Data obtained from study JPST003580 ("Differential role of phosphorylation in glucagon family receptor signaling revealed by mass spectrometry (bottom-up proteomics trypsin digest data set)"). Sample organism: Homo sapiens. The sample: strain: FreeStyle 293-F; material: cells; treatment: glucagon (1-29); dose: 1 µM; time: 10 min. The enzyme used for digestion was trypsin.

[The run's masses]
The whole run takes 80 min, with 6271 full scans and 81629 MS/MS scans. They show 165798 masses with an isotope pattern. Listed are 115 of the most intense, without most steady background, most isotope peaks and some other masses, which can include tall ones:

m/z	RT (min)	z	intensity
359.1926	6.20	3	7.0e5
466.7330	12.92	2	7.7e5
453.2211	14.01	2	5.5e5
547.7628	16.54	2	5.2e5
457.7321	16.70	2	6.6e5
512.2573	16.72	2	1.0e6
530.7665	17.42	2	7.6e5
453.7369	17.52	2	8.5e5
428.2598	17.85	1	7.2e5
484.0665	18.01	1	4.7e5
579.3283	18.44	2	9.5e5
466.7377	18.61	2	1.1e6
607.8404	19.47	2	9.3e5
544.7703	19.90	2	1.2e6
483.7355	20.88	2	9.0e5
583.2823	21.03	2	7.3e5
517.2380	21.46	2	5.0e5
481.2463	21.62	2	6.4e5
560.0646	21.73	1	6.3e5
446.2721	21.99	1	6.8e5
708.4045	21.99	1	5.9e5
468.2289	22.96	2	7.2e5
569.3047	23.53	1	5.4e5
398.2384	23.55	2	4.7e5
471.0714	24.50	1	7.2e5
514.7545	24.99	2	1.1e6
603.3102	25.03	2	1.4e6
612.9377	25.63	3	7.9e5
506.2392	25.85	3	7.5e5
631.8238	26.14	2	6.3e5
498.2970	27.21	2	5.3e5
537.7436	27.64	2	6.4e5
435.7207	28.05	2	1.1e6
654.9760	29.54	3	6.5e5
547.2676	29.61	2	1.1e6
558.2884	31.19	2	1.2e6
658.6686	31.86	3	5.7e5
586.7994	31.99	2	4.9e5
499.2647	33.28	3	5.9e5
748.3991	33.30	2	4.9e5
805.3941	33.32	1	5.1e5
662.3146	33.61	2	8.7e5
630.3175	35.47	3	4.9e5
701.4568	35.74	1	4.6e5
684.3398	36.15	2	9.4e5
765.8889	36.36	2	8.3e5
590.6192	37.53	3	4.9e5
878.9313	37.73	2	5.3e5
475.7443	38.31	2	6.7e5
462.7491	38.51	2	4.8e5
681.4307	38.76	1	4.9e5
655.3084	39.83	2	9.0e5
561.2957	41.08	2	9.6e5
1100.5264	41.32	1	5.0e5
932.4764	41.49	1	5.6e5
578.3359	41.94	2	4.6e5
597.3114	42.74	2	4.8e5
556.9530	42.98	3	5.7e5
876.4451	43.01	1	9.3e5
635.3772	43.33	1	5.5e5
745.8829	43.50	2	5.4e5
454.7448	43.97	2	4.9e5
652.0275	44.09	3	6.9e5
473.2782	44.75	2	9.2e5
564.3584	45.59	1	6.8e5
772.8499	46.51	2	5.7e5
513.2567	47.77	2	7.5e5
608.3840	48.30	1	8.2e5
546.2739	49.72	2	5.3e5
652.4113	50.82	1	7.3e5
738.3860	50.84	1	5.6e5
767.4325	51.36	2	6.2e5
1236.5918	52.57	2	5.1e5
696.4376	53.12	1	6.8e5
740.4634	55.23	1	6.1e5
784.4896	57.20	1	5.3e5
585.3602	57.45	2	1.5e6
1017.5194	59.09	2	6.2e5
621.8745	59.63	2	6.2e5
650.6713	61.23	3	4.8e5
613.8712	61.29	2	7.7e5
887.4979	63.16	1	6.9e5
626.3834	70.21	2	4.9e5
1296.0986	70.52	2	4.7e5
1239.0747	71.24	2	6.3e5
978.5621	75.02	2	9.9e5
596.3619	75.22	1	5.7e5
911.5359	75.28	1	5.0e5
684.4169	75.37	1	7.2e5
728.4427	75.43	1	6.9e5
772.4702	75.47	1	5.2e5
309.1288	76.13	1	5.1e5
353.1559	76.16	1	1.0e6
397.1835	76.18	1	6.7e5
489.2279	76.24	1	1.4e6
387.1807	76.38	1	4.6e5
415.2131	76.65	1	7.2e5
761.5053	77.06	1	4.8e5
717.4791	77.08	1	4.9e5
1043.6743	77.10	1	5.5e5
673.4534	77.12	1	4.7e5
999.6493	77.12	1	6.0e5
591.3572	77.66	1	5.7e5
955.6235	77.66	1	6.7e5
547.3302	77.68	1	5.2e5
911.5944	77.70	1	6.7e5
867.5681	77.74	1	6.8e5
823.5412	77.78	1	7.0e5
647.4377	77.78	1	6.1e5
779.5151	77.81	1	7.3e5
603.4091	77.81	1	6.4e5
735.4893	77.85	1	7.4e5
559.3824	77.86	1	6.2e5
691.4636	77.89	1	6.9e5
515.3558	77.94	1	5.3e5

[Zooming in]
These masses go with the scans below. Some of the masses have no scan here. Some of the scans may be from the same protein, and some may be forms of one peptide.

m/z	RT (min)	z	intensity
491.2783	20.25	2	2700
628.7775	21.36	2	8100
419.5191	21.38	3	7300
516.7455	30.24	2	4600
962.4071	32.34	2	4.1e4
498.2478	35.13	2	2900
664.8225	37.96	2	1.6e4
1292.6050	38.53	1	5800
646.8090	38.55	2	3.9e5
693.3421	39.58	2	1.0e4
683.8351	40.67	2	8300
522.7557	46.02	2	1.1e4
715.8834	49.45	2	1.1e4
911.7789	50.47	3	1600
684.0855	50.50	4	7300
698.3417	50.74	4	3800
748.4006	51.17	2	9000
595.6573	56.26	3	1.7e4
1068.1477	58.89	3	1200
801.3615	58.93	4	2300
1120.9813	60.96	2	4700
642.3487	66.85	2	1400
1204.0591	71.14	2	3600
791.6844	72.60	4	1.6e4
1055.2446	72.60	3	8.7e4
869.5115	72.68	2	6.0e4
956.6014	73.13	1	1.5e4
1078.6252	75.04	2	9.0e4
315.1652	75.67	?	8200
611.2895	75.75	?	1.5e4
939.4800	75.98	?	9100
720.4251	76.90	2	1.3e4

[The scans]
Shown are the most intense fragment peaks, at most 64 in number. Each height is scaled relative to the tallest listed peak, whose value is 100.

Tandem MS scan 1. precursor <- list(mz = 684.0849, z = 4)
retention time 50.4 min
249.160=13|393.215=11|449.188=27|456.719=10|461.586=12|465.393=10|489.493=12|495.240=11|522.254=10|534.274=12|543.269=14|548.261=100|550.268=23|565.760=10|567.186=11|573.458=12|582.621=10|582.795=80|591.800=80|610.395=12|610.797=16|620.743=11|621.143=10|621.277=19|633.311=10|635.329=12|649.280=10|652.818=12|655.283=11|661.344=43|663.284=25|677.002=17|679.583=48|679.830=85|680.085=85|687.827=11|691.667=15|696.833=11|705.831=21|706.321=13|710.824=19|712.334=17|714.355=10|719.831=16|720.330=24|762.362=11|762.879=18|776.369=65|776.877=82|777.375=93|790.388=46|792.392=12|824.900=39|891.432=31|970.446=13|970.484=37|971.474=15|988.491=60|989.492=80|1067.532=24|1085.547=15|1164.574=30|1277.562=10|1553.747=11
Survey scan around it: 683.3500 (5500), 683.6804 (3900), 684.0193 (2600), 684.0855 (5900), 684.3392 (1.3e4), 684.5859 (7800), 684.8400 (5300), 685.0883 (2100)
Fragment assignments:
- y4, 548.261
- b13^2+2i, 777.375
- prec-17^4, 679.830
- prec-17^4+i, 680.085
- b13^2+i, 776.877
- y10-18^2, 582.795
- y10^2, 591.800
- b13^2, 776.369
- y8, 988.491
- prec-18^4, 679.583
- y6, 790.388
- y5, 661.344
- b14^2, 824.900
- y8-18, 970.484
- y7, 891.432
- y10-18, 1164.574
- y3, 449.188
- b11^2, 663.284
- y9-18, 1067.532
- b12^2+i, 720.330
- b14^3, 550.268
- b12-18^2, 710.824
- b12^2, 719.831
- b18^3, 691.667
- y9, 1085.547
- y8-17, 971.474
- y9^2, 543.269
- a2, 249.160
- y9-18^2, 534.274
- int PPPT, 393.215
- b15^3, 582.621
- int PPPTE, 522.254
Ranked matches:
* LYGDQC(+57.02)HHNLSLLPPPTELVC(+57.02)NR 90%
Source protein: Glucagon receptor (GCGR, P47871)

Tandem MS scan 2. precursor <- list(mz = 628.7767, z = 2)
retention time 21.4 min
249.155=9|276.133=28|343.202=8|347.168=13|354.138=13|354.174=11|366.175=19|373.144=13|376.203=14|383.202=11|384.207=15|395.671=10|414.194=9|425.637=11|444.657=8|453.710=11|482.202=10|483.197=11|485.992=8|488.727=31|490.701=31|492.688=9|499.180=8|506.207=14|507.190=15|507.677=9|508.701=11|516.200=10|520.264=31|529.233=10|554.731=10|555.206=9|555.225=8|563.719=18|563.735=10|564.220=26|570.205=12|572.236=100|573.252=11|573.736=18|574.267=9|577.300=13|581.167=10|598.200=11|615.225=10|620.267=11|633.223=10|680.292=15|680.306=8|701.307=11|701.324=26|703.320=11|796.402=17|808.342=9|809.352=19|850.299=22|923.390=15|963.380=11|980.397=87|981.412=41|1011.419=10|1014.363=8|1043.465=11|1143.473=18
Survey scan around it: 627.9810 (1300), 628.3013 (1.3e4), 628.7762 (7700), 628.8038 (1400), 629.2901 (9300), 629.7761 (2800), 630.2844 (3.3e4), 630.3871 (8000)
Fragment assignments:
- y9^2, 572.236
- y8, 980.397
- y4, 520.264
- y8^2, 490.701
- y3-17, 366.175
- y9-17^2, 563.719
- y9, 1143.473
- y7, 923.390
- y5, 680.292
- b8^2, 506.207
- y3, 383.202
- y8-17, 963.380
- prec-17^2, 620.267
- b8, 1011.419
- y6, 808.342
- a2, 249.155
Ranked matches:
* LYGDQC(+57.02)HHNL 99%
Source protein: Glucagon receptor (GCGR, P47871)

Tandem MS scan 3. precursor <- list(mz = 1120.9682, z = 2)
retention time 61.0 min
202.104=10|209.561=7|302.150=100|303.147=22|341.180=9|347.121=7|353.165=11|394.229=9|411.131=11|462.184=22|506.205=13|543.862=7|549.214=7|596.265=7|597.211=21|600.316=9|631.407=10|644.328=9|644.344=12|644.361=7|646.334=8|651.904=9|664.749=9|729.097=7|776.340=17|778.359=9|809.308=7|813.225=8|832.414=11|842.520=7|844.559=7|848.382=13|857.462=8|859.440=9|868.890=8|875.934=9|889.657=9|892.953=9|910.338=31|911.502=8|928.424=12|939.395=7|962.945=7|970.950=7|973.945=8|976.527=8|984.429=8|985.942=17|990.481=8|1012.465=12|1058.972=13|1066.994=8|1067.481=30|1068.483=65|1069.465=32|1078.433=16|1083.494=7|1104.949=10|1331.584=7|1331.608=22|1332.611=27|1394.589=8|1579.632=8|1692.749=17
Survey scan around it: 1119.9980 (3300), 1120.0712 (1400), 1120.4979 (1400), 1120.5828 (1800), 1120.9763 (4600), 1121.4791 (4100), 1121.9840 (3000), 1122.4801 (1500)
Fragment assignments:
- y2, 302.150
- b7, 910.338
- y12+i, 1332.611
- y3, 462.184
- y12, 1331.608
- b4, 597.211
- b15, 1692.749
- y6, 776.340
- b9, 1078.433
- b3, 411.131
- b12, 1394.589
- b14, 1579.632
- y4, 549.214
- int PDTPAN, 596.265
- b6, 809.308
Ranked matches:
* YSC(+57.02)WPDTPANTTANISC(+57.02)PW 99%
Source protein: Glucagon receptor (GCGR, P47871)

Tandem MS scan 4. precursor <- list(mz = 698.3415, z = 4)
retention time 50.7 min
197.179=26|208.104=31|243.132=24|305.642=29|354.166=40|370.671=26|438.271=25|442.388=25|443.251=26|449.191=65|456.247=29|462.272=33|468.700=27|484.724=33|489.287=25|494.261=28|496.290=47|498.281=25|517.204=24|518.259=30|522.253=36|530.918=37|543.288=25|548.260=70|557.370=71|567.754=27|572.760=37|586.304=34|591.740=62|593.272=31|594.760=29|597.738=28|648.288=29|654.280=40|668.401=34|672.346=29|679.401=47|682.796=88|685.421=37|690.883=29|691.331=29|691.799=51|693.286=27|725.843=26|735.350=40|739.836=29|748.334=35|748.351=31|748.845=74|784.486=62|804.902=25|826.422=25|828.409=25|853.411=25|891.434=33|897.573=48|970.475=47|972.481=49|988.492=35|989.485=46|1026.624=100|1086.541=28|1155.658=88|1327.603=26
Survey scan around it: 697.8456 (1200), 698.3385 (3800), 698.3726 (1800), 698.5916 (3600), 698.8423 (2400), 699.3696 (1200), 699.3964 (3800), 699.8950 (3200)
Fragment assignments:
- b11-18^2, 682.796
- y4, 548.260
- y3, 449.191
- b9^2, 591.740
- b11^2, 691.799
- y8-18, 970.475
- int PPPTE, 522.253
- b12^2, 748.334
- y8, 988.492
- y7, 891.434
- b12-17^2, 739.836
- b10^2, 648.288
- int TELV, 443.251
- b14^2, 853.411
Ranked matches:
* (+57.02)-LYGDQC(+57.02)HHNLSLLPPPTELVC(+57.02)NR 20%
* LYGDQC(+57.02)HH(+57.02)NLSLLPPPTELVC(+57.02)NR 10%
* LYGDQC(+57.02)H(+57.02)HNLSLLPPPTELVC(+57.02)NR 10%
* other 60%
Localization is not certain.
Source protein: Glucagon receptor (GCGR, P47871), if the peptide is right

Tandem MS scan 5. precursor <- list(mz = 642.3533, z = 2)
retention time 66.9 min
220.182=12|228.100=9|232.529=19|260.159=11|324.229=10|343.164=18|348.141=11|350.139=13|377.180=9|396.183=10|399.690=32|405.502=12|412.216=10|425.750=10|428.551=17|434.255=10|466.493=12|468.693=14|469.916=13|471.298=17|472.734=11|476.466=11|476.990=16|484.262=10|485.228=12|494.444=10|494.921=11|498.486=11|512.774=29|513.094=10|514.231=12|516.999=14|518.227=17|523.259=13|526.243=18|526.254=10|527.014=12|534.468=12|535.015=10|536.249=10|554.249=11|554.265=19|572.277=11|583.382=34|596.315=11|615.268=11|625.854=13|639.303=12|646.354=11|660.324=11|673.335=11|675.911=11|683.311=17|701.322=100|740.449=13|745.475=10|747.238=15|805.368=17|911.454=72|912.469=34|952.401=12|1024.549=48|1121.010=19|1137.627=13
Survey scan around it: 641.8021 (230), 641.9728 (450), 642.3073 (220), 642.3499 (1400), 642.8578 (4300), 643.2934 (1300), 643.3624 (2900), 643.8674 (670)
Fragment assignments:
- b6, 701.322
- b8, 911.454
- b9, 1024.549
- y5, 583.382
- b7^2, 399.690
- b9^2, 512.774
- b5, 554.265
- b6-18, 683.311
- int LFPI, 471.298
- b10, 1137.627
- y2, 260.159
- b5-18, 536.249
- int PIL, 324.229
Ranked matches:
* HTDSLFPILLQ 99%
Source protein: Protein VAC14 homolog (VAC14, Q08AM6)

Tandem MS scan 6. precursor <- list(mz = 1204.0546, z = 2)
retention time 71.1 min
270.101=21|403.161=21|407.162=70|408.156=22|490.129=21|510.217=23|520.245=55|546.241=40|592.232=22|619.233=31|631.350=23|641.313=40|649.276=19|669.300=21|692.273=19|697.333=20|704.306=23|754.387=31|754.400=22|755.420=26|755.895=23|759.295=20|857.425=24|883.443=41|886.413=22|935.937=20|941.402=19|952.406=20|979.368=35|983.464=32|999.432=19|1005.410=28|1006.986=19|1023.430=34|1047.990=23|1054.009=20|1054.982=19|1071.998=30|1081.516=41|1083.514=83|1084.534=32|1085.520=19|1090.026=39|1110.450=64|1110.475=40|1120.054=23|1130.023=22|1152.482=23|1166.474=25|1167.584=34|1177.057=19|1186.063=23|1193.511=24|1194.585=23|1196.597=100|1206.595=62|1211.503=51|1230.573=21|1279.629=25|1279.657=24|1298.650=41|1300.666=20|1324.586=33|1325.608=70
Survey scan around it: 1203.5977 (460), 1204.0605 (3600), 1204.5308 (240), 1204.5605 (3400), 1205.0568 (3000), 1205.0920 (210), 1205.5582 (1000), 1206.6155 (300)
Fragment assignments:
- b11, 1196.597
- b10, 1083.514
- y3, 407.162
- y10, 1110.450
- y4, 520.245
- y11, 1211.503
- b8, 883.443
- b6, 641.313
- y9, 1023.430
- y12, 1324.586
- y9-18, 1005.410
- b12-18, 1279.629
- y11-18, 1193.511
- b7, 754.400
- int ELC(+57.02), 403.161
- y8, 952.406
- y5, 649.276
Ranked matches:
* VSLDPELEEALTSASDTELC(+57.02)DL 99%
Source protein: Tropomodulin-3 (TMOD3, Q9NYL9)

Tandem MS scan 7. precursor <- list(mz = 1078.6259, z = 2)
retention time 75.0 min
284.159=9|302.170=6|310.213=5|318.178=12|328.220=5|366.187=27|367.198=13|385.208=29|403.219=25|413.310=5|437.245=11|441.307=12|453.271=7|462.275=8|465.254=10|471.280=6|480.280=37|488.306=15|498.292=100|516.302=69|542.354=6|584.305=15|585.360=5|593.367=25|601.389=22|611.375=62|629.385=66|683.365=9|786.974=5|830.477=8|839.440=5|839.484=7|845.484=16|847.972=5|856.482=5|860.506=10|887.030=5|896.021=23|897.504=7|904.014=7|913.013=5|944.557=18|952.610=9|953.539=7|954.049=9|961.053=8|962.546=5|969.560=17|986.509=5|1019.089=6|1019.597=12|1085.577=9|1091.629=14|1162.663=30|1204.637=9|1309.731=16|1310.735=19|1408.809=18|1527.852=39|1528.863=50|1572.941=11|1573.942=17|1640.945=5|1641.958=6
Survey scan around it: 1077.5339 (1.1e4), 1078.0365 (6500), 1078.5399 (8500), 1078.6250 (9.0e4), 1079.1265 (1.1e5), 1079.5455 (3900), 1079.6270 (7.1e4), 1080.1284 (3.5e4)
Fragment assignments:
- b5-18, 498.292
- b5, 516.302
- b6, 629.385
- b6-18, 611.375
- y14+i, 1528.863
- y14, 1527.852
- b4-18, 385.208
- b4, 403.219
- b17^2, 896.021
- a6, 601.389
- b18^2, 969.560
- b15+i, 1573.942
- a5, 488.306
- y5, 584.305
- b19^2+i, 1019.597
- int LTLI, 441.307
- b15, 1572.941
- y4, 437.245
- b16^2, 860.506
- b9, 952.610
- y6, 683.365
- y11, 1204.637
- b3-18, 284.159
- y15+i, 1641.958
- b3, 302.170
- b19^2, 1019.089
- int LTL-18, 310.213
- b15^2, 786.974
- int LTL, 328.220
- y15, 1640.945
- b17-18^2, 887.030
Ranked matches:
* STLTLIPLLGVHEVVFAFVT 99%
Source protein: Glucagon receptor (GCGR, P47871)

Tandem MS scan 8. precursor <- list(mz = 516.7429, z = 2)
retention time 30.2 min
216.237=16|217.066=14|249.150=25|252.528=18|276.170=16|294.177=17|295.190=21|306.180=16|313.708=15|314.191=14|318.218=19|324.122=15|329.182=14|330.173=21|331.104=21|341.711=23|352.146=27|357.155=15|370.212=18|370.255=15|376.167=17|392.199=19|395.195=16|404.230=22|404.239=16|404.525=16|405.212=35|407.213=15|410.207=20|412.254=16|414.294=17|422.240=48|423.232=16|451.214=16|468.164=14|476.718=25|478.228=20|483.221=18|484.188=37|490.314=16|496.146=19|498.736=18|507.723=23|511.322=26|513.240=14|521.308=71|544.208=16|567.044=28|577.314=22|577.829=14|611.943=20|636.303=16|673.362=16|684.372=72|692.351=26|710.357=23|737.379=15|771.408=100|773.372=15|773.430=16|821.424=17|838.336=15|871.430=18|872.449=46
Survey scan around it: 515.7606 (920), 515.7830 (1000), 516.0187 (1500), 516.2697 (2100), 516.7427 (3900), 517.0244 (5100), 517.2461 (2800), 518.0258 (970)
Fragment assignments:
- y6, 771.408
- y5, 684.372
- y4, 521.308
- y3, 422.240
- y7, 872.449
- y3-17, 405.212
- y3-18, 404.230
- b3-18, 331.104
- int SYVQ, 478.228
- y2, 294.177
- y2-18, 276.170
Ranked matches:
* C(+57.02)TSYVQFK 99%
Source protein: Replication protein A 14 kDa subunit (RPA3, P35244)

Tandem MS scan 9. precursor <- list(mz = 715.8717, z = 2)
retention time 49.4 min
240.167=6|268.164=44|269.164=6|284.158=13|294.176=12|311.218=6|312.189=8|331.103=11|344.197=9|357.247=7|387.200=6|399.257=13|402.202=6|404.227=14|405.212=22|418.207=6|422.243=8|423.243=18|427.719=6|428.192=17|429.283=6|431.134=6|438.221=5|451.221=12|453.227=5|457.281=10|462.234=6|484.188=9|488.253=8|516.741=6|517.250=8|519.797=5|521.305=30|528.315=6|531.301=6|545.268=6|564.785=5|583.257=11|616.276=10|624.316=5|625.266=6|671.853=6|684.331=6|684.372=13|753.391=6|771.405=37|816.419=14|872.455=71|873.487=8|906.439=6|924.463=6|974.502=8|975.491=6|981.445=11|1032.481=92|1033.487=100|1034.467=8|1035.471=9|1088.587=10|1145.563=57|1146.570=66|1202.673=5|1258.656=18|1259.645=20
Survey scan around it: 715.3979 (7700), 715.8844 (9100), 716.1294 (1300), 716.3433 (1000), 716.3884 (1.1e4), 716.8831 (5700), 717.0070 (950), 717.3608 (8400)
Against scan 8, the neutral mass is about 398.26 Da heavier. Shared peaks include scan 8's y2, y3, y4, y5, y6 and y7.
Fragment assignments:
- y8+i, 1033.487
- y8, 1032.481
- y7, 872.455
- y9+i, 1146.570
- y9, 1145.563
- b3-18, 268.164
- y6, 771.405
- y4, 521.305
- y3-17, 405.212
- y10, 1258.656
- y3-18, 404.227
- b4, 399.257
- y5, 684.372
- int TSYV, 451.221
- y2, 294.176
- y3, 422.243
- int TILC(+57.02), 488.253
- y7-18^2, 427.719
- y6-18, 753.391
- y8^2, 516.741
- y9-17^2, 564.785
Ranked matches:
* ATILC(+57.02)TSYVQFK 99%
Source protein: Replication protein A 14 kDa subunit (RPA3, P35244)

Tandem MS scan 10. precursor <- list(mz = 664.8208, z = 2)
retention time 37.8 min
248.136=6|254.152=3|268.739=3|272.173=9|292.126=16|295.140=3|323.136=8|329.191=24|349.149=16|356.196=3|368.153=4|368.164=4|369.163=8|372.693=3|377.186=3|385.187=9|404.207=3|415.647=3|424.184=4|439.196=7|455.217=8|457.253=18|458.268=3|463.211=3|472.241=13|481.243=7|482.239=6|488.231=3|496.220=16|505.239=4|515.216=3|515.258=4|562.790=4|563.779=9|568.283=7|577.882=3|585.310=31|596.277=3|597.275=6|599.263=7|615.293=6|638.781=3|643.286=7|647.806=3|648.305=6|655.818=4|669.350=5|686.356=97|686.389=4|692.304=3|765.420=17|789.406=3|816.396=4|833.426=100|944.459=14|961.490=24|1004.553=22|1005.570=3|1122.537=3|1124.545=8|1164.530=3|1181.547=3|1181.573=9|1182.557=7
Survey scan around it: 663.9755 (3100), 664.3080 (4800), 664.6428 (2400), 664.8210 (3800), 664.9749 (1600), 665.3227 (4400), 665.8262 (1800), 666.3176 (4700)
Fragment assignments:
- y7, 833.426
- y6, 686.356
- y5, 585.310
- y8, 961.490
- y3, 329.191
- y4, 457.253
- int GYQ, 349.149
- b4, 496.220
- y8-17, 944.459
- y8-18^2, 472.241
- y2, 272.173
- y10, 1181.573
- y9, 1124.545
- b5, 643.286
- y5-17, 568.283
- int YQF, 439.196
- y8^2, 481.243
- a5, 615.293
- b3, 368.164
- int QFTQ, 505.239
- prec-18^2, 655.818
- y7-17, 816.396
- y10-17, 1164.530
Ranked matches:
* FGYQFTQQGPR 99%
Source protein: Tropomodulin-3 (TMOD3, Q9NYL9)

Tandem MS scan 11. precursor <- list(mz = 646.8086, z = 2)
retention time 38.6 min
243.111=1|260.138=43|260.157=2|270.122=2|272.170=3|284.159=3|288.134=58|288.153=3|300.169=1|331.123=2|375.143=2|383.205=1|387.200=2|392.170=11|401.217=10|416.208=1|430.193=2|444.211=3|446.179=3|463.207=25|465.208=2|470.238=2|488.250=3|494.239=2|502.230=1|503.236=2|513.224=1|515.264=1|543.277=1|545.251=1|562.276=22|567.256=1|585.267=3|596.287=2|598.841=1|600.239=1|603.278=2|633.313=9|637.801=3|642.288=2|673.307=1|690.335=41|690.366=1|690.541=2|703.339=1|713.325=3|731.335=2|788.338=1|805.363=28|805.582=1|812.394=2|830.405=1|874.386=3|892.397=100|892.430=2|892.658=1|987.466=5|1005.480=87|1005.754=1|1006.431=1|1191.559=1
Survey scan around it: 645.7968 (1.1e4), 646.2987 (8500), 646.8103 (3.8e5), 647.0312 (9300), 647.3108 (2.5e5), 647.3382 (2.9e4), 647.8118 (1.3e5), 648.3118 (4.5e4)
Fragment assignments:
- y9, 892.397
- y10, 1005.480
- b2, 288.134
- a2, 260.138
- y7, 690.335
- y8, 805.363
- y4, 463.207
- y5, 562.276
- y3, 392.170
- b3, 401.217
- y6, 633.313
- y10-18, 987.466
- y9-18, 874.386
- b4, 488.250
- b7-18, 713.325
- y4-17, 446.179
- prec-18^2, 637.801
- b5-18, 585.267
- b5, 603.278
- b6-18, 642.288
- b7, 731.335
- b2-18, 270.122
- b4-18, 470.238
- y11^2, 596.287
- int SDGA, 331.123
- y3-17, 375.143
- int WLS, 387.200
- b8-18, 812.394
- y10-18^2, 494.239
- a7, 703.339
- y5-17, 545.251
- int WLSD, 502.230
- int WL, 300.169
- b8, 830.405
- b3-18, 383.205
- y11, 1191.559
- y8-17, 788.338
- y7-17, 673.307
Ranked matches:
* TWLSDGAVAGC(+57.02)R 99%
Source protein: Glucagon receptor (GCGR, P47871)

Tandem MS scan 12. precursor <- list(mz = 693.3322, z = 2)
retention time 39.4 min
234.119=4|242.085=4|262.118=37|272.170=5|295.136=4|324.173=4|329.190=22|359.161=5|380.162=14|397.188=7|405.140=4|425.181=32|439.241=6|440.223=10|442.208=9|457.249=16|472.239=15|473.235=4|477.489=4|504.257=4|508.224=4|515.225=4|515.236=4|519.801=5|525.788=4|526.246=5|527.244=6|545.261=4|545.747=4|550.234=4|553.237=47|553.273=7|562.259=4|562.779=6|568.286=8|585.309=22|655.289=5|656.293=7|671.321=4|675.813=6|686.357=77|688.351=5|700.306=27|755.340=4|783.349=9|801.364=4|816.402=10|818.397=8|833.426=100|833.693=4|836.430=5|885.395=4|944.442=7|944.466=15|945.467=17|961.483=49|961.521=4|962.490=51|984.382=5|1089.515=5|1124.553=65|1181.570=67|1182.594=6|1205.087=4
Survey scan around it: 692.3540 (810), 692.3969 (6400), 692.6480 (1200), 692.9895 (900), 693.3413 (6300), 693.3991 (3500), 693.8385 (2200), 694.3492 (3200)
Against scan 10, this peptide measures about 57.02 Da heavier. Recurring here: scan 10's y3, y4, y5, y6, y7, y8, y9 and y10. Moved by the same mass: scan 10's b3 to 425.181, b4 to 553.237, b5 to 700.306.
Fragment assignments:
- y7, 833.426
- y6, 686.357
- y10, 1181.570
- y9, 1124.553
- y8+i, 962.490
- y8, 961.483
- b4, 553.237
- b2, 262.118
- b3, 425.181
- b5, 700.306
- y3, 329.190
- y5, 585.309
- y8-17+i, 945.467
- y4, 457.249
- y8-18^2, 472.239
- y8-17, 944.466
- y4-17, 440.223
- y7-17, 816.402
- b6-18, 783.349
- y5-17, 568.286
- a3, 397.188
- y9^2, 562.779
- y4-18, 439.241
- y2, 272.170
- b6, 801.364
Ranked matches:
* (+57.02)-FGYQFTQQGPR 90%
Source protein: Tropomodulin-3 (TMOD3, Q9NYL9)

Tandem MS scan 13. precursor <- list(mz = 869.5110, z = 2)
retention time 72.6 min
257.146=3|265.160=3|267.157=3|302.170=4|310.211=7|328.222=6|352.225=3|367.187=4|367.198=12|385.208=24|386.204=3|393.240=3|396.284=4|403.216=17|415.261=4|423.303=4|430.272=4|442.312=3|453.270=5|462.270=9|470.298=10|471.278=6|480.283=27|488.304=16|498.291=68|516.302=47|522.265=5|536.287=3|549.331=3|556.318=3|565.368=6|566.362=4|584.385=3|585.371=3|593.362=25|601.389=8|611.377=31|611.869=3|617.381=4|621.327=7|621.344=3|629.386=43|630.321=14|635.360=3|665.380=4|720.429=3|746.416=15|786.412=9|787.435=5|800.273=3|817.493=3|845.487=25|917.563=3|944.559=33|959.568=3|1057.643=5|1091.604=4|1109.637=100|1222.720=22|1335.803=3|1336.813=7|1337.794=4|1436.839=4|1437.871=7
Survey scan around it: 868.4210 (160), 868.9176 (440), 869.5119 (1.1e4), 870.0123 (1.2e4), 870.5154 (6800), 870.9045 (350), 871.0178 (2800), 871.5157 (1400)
Against scan 7, the neutral mass is about 418.23 Da lighter. Shared peaks include that scan's b3, b4, b5 and b6. Shifted by that mass: scan 7's y11 to 786.412 (y7 here), y14 to 1109.637 (y10 here), y15 to 1222.720 (y11 here).
Fragment assignments:
- y10, 1109.637
- b5-18, 498.291
- b5, 516.302
- b6, 629.386
- b6-18, 611.377
- b4-18, 385.208
- y11, 1222.720
- b4, 403.216
- a5, 488.304
- y5, 630.321
- y7, 786.412
- a6, 601.389
- int LTL-18, 310.211
- int LTL, 328.222
- y13, 1436.839
- b3, 302.170
- y12, 1335.803
- y11^2, 611.869
Ranked matches:
* STLTLIPLLGVHEVVF 90%
Source protein: Glucagon receptor (GCGR, P47871)

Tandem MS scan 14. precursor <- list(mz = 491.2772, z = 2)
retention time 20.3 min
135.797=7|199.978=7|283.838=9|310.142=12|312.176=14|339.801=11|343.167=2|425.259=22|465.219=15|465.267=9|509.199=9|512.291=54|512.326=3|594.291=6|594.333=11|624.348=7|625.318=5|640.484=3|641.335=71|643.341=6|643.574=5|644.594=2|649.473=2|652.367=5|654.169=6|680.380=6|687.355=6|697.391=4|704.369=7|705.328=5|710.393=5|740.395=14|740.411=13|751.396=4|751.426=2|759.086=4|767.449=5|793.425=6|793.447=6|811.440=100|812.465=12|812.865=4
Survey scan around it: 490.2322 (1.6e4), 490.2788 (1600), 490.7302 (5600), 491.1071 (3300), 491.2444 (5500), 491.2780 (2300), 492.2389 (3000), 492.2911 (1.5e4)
Fragment assignments:
- y7, 811.440
- y5, 641.335
- y4, 512.291
- y3, 425.259
- y2, 312.176
- y6, 740.411
- y7-18, 793.425
- b7-18, 652.367
Ranked matches:
* AVAVESIHR 99%
Source protein: Protein MON2 homolog (MON2, Q7Z3U7)

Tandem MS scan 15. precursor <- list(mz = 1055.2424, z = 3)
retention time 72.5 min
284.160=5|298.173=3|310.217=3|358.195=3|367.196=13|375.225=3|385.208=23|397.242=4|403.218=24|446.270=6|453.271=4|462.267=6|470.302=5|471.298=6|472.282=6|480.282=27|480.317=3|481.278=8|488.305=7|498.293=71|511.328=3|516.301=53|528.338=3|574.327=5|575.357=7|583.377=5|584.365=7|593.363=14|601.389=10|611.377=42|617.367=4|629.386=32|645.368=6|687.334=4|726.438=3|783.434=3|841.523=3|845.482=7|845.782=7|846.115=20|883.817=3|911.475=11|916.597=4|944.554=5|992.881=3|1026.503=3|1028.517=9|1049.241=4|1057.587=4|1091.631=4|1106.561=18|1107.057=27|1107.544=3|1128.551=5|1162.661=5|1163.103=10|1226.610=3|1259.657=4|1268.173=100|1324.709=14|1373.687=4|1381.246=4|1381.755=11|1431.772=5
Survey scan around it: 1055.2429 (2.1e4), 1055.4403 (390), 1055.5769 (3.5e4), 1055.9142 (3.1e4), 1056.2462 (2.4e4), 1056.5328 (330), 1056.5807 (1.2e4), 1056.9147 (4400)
Against scan 7, the neutral mass is about 1007.47 Da heavier. The peaks in common include that scan's b4, b5 and b6.
Fragment assignments:
- y23^2, 1268.173
- b5-18, 498.293
- b5, 516.301
- b6-18, 611.377
- b6, 629.386
- y20^2+i, 1107.057
- b4, 403.218
- b4-18, 385.208
- y20^2, 1106.561
- y24^2, 1324.709
- y8, 911.475
- a6, 601.389
- y21^2, 1163.103
- y18^2, 1028.517
- a5, 488.305
- y4, 446.270
- y6, 645.368
- y26^2, 1431.772
- y5, 574.327
- b3-18, 284.160
- y23-17^2, 1259.657
- y12, 1373.687
- prec-18^3, 1049.241
- y12^2, 687.334
- y25^2, 1381.246
- a4, 375.225
- b7, 726.438
- y11, 1226.610
- y9, 1026.503
- int PLLGV, 480.317
Ranked matches:
* STLTLIPLLGVHEVVFAFVTDEHAQGTLR 99%
Source protein: Glucagon receptor (GCGR, P47871)

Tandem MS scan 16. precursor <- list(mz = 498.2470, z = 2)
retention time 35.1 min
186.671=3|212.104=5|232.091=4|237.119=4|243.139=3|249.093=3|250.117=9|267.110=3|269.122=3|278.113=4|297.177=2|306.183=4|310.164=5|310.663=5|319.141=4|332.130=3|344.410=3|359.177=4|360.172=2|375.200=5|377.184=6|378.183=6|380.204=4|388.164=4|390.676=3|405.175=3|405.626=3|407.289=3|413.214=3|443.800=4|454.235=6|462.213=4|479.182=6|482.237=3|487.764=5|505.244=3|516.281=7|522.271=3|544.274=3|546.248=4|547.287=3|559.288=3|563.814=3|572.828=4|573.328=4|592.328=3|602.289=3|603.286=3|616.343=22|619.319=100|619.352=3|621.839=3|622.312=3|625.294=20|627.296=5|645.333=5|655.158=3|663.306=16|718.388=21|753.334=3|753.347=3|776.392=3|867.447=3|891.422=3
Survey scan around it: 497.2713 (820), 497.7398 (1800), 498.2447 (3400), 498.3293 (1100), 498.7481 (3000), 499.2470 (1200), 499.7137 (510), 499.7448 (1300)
Fragment assignments:
- y5, 619.319
- y6, 718.388
- a2, 250.117
- b3, 377.184
- y3, 375.200
- y5^2, 310.164
- b2, 278.113
- b3-18, 359.177
- b5-18, 603.286
- y4, 522.271
- y4-17, 505.244
- y5-17, 602.289
Ranked matches:
* NYVPFAER 95%
Source protein: Protein MON2 homolog (MON2, Q7Z3U7)

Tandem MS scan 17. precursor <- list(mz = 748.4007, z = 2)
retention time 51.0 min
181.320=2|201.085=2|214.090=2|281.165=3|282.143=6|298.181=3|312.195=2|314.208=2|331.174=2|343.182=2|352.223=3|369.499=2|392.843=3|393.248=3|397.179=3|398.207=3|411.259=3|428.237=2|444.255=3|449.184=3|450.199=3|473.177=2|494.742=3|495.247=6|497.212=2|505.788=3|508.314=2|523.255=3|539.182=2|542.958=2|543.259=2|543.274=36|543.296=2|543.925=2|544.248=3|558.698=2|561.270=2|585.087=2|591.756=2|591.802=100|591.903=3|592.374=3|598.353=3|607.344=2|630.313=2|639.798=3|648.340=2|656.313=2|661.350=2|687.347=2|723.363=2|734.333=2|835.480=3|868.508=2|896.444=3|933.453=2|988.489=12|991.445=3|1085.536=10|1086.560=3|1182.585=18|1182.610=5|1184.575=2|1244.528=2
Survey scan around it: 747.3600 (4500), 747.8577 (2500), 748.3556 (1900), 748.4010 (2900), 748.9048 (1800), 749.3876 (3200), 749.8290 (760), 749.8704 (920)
Against scan 1, the neutral mass is about 1237.52 Da lighter. The peaks in common include that scan's y3, y5, y8, y9, y9^2 and y10^2.
Fragment assignments:
- y10^2, 591.802
- y9^2, 543.274
- y10, 1182.585
- y8, 988.489
- y9, 1085.536
- y8^2, 494.742
- y3, 449.184
- b4-18, 393.248
- b4, 411.259
- b3, 314.208
- y11^2, 648.340
- b5, 508.314
- y5, 661.350
Ranked matches:
* SLLPPPTELVC(+57.02)NR 99%
Source protein: Glucagon receptor (GCGR, P47871)

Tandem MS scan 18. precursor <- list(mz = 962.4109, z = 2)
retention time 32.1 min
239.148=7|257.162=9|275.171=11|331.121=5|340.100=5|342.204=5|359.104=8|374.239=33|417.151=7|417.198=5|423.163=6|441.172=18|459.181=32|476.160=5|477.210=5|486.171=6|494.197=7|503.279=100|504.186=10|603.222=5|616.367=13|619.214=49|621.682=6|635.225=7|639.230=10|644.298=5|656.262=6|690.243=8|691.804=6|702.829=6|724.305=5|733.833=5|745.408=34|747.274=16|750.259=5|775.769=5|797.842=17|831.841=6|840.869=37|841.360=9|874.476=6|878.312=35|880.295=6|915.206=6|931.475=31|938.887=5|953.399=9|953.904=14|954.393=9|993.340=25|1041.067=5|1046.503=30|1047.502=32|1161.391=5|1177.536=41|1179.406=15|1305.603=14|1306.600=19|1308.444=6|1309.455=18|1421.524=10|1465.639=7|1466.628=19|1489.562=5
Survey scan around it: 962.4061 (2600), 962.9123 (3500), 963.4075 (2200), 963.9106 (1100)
Fragment assignments:
- y4, 503.279
- b5, 619.214
- y10, 1177.536
- y14^2, 840.869
- b7, 878.312
- y6, 745.408
- y3, 374.239
- y9+i, 1047.502
- b4, 459.181
- y8, 931.475
- y9, 1046.503
- b8, 993.340
- y11+i, 1306.600
- b4-18, 441.172
- b6, 747.274
- b10, 1179.406
- prec-17^2, 953.904
- y11, 1305.603
- y5, 616.367
- y2, 275.171
- int SQC(+57.02)Q, 504.186
- b12, 1421.524
- prec-18^2, 953.399
- y2-18, 257.162
- y12, 1465.639
- b11, 1308.444
- y12-18^2, 724.305
- b3, 331.121
- b10-18, 1161.391
- int IEV, 342.204
- y11-18^2, 644.298
Ranked matches:
* (+57.02)-DASQC(+57.02)QMDGEEIEVQK 75%
* other 25%
Source protein: Glucagon receptor (GCGR, P47871), if the peptide is right

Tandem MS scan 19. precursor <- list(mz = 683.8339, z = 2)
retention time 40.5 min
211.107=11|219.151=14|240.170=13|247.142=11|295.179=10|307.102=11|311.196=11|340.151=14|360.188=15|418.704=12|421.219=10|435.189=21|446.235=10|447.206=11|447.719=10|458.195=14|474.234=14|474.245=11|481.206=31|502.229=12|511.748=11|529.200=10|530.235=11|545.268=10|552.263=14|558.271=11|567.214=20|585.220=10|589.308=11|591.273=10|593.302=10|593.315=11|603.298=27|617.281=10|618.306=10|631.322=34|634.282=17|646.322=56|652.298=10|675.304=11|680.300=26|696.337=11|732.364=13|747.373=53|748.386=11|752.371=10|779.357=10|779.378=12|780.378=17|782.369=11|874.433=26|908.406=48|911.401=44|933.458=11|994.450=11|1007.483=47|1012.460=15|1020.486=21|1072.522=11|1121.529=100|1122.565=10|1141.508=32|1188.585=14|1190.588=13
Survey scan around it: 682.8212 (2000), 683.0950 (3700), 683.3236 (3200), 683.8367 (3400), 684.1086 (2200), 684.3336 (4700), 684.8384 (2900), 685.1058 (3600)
Fragment assignments:
- b10, 1121.529
- b8, 908.406
- b9, 1007.483
- b6, 680.300
- b5, 567.214
- y3, 360.188
- b10-18^2, 552.263
- b7, 779.378
Ranked matches:
* ENDAHLVEVNLN 99%
Source protein: Tropomodulin-3 (TMOD3, Q9NYL9)

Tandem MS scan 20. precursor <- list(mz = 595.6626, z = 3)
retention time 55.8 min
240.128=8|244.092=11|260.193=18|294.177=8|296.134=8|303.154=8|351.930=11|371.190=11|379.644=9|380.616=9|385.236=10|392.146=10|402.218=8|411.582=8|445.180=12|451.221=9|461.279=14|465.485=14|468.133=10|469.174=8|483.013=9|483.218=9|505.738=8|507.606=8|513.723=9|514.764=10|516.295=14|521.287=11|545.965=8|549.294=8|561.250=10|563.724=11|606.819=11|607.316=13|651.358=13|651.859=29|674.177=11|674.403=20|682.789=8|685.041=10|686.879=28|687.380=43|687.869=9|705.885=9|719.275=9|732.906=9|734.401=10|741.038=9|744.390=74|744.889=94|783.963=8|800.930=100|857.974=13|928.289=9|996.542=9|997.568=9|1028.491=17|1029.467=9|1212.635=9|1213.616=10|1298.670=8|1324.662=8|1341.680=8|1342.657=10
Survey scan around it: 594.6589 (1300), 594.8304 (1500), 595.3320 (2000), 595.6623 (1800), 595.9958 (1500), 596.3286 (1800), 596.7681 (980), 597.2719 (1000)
Fragment assignments:
- y14^2, 800.930
- y13^2+i, 744.889
- y13^2, 744.390
- y12^2+i, 687.380
- y12^2, 686.879
- y6, 674.403
- y2, 260.193
- y11^2, 651.358
- b11^2+i, 607.316
- b11^2, 606.819
- b11, 1212.635
Ranked matches:
* ALIDALRDNETLAELK 90%
Source protein: Tropomodulin-3 (TMOD3, Q9NYL9)

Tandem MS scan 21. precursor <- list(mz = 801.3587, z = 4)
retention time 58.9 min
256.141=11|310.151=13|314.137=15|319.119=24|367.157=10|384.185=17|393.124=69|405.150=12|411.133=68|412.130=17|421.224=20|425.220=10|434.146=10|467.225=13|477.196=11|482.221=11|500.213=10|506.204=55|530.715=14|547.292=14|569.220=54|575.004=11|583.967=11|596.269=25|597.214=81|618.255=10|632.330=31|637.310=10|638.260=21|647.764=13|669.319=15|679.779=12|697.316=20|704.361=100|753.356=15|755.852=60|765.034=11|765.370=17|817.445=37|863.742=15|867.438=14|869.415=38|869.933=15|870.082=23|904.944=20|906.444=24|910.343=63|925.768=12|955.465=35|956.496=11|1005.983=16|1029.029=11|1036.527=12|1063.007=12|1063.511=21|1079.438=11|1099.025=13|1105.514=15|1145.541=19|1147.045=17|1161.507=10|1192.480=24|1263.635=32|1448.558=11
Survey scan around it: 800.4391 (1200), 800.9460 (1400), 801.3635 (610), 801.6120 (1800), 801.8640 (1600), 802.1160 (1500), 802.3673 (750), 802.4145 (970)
Relative to scan 3, the neutral mass is about 961.48 Da heavier. Recurring here: that scan's b3, b4 and b7. Shifted by that mass: scan 3's y2 to 1263.635 (y9 here).
Fragment assignments:
- y5, 704.361
- b4, 597.214
- b3-18, 393.124
- b3, 411.133
- b7, 910.343
- y11^2, 755.852
- a4, 569.220
- y13^2, 869.415
- y6, 817.445
- y15^2, 955.465
- y9, 1263.635
- y9^2, 632.330
- int PDTPAN, 596.269
- b10, 1192.480
- y17^2+i, 1063.511
- y14^2, 904.944
- y3, 421.224
- y19^3+i, 765.370
- int TPAN, 384.185
- y19^2, 1147.045
- y16^2, 1005.983
- int PDT, 314.137
- y17^2, 1063.007
- int PDTPA, 482.221
- b13-17, 1448.558
- y19^3, 765.034
- y15^3, 637.310
- int SC(+57.02)W, 434.146
- int WPDT, 500.213
Ranked matches:
* YSC(+57.02)WPDTPANTTANISC(+57.02)PWYLPWHHK 99%
Source protein: Glucagon receptor (GCGR, P47871)

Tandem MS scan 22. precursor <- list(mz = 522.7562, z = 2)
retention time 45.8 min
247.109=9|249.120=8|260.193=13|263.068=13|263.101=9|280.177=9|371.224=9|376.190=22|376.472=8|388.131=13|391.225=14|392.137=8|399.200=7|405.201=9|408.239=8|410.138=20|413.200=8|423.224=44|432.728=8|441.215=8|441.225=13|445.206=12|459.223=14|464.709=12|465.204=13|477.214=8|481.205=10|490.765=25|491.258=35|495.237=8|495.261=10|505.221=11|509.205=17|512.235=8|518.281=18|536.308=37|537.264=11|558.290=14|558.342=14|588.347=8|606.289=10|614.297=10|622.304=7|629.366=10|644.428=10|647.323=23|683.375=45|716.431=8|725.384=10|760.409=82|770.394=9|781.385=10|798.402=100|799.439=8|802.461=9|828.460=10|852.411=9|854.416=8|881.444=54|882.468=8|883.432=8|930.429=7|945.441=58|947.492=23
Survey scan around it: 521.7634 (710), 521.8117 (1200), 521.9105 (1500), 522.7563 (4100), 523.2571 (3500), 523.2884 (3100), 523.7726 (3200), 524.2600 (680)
Fragment assignments:
- y6, 798.402
- y7, 945.441
- y7-64, 881.444
- y5, 683.375
- y3, 423.224
- y4, 536.308
- int M(+15.99)DF, 410.138
- b4, 509.205
- b5-64, 558.290
- y7-17^2, 464.709
- b4-64, 445.206
- y6-17, 781.385
- b2, 247.109
Ranked matches:
* VM(+15.99)DFLFEK 99%
Source protein: Glucagon receptor (GCGR, P47871)

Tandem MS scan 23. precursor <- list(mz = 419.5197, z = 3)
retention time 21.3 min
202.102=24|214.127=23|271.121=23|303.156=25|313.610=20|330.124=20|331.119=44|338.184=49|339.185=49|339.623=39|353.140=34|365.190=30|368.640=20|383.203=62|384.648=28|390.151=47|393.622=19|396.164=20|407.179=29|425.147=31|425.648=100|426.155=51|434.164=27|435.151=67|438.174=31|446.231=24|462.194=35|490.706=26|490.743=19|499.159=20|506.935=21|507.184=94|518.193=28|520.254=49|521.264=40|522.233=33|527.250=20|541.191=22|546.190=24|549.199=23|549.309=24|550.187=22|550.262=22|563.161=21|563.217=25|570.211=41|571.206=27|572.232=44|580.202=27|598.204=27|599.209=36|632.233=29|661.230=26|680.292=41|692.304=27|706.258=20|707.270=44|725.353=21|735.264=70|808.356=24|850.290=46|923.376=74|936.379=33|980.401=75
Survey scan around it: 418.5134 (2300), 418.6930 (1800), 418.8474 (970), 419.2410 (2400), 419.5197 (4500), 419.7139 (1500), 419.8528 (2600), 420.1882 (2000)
The same neutral mass as scan 2, at another charge and at about the same time. The peaks in common include scan 2's y3, y4, y5, y6, y7, y8, y8^2 and y9^2.
Fragment assignments:
- y8, 980.401
- y7, 923.376
- int C(+57.02)HH, 435.151
- y3, 383.203
- int QC(+57.02)H, 426.155
- y4, 520.254
- y9^2, 572.232
- y5, 680.292
- y7^2, 462.194
- y3-18, 365.190
- y8^2, 490.706
- int QC(+57.02)HH, 563.217
- y6, 808.356
- int C(+57.02)HHN, 549.199
- y6-17^2, 396.164
Ranked matches:
* LYGDQC(+57.02)HHNL 99%
Source protein: Glucagon receptor (GCGR, P47871)

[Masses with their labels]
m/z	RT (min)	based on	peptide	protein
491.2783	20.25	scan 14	AVAVESIHR	MON2
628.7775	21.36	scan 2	LYGDQC(+57.02)HHNL	GCGR
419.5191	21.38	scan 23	LYGDQC(+57.02)HHNL	GCGR
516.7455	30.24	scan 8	C(+57.02)TSYVQFK	RPA3
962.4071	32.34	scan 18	(+57.02)-DASQC(+57.02)QMDGEEIEVQK (uncertain)	GCGR, if the peptide is right
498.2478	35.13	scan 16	NYVPFAER	MON2
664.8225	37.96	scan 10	FGYQFTQQGPR	TMOD3
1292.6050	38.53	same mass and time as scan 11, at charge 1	TWLSDGAVAGC(+57.02)R	GCGR
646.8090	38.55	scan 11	TWLSDGAVAGC(+57.02)R	GCGR
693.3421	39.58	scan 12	(+57.02)-FGYQFTQQGPR	TMOD3
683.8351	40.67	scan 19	ENDAHLVEVNLN	TMOD3
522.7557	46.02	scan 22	VM(+15.99)DFLFEK	GCGR
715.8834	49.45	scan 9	ATILC(+57.02)TSYVQFK	RPA3
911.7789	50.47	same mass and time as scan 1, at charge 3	LYGDQC(+57.02)HHNLSLLPPPTELVC(+57.02)NR	GCGR
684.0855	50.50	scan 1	LYGDQC(+57.02)HHNLSLLPPPTELVC(+57.02)NR	GCGR
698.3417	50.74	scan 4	(+57.02)-LYGDQC(+57.02)HHNLSLLPPPTELVC(+57.02)NR (only a guess)	GCGR, if the peptide is right
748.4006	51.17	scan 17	SLLPPPTELVC(+57.02)NR	GCGR
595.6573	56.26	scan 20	ALIDALRDNETLAELK	TMOD3
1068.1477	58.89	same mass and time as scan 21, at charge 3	YSC(+57.02)WPDTPANTTANISC(+57.02)PWYLPWHHK	GCGR
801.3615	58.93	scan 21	YSC(+57.02)WPDTPANTTANISC(+57.02)PWYLPWHHK	GCGR
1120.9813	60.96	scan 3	YSC(+57.02)WPDTPANTTANISC(+57.02)PW	GCGR
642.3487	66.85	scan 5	HTDSLFPILLQ	VAC14
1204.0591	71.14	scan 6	VSLDPELEEALTSASDTELC(+57.02)DL	TMOD3
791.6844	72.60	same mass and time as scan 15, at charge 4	STLTLIPLLGVHEVVFAFVTDEHAQGTLR	GCGR
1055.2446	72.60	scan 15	STLTLIPLLGVHEVVFAFVTDEHAQGTLR	GCGR
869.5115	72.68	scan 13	STLTLIPLLGVHEVVF	GCGR
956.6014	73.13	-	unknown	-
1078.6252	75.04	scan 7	STLTLIPLLGVHEVVFAFVT	GCGR
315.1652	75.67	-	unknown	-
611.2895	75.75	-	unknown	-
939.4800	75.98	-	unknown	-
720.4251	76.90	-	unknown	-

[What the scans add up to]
- Scans 1, 2, 3, 7, 11, 13, 15, 17, 21, 22 and 23: 10 peptides of Glucagon receptor (GCGR, P47871). These scans cover residues 28-35, 38-60, 65-90, 214-225 and 350-378 of its 477 residues. Scans 4 and 18 may belong here too.
- Scans 6, 10, 12, 19 and 20: 4 peptides of Tropomodulin-3 (TMOD3, Q9NYL9). These scans cover residues 113-134, 195-206, 274-289 and 318-328 of its 352 residues.
- Scans 8 and 9: 2 peptides of Replication protein A 14 kDa subunit (RPA3, P35244). These scans cover residues 77-88 of its 121 residues.
- Scans 14 and 16: 2 peptides of Protein MON2 homolog (MON2, Q7Z3U7). These scans cover residues 353-361 and 1405-1412 of its 1717 residues.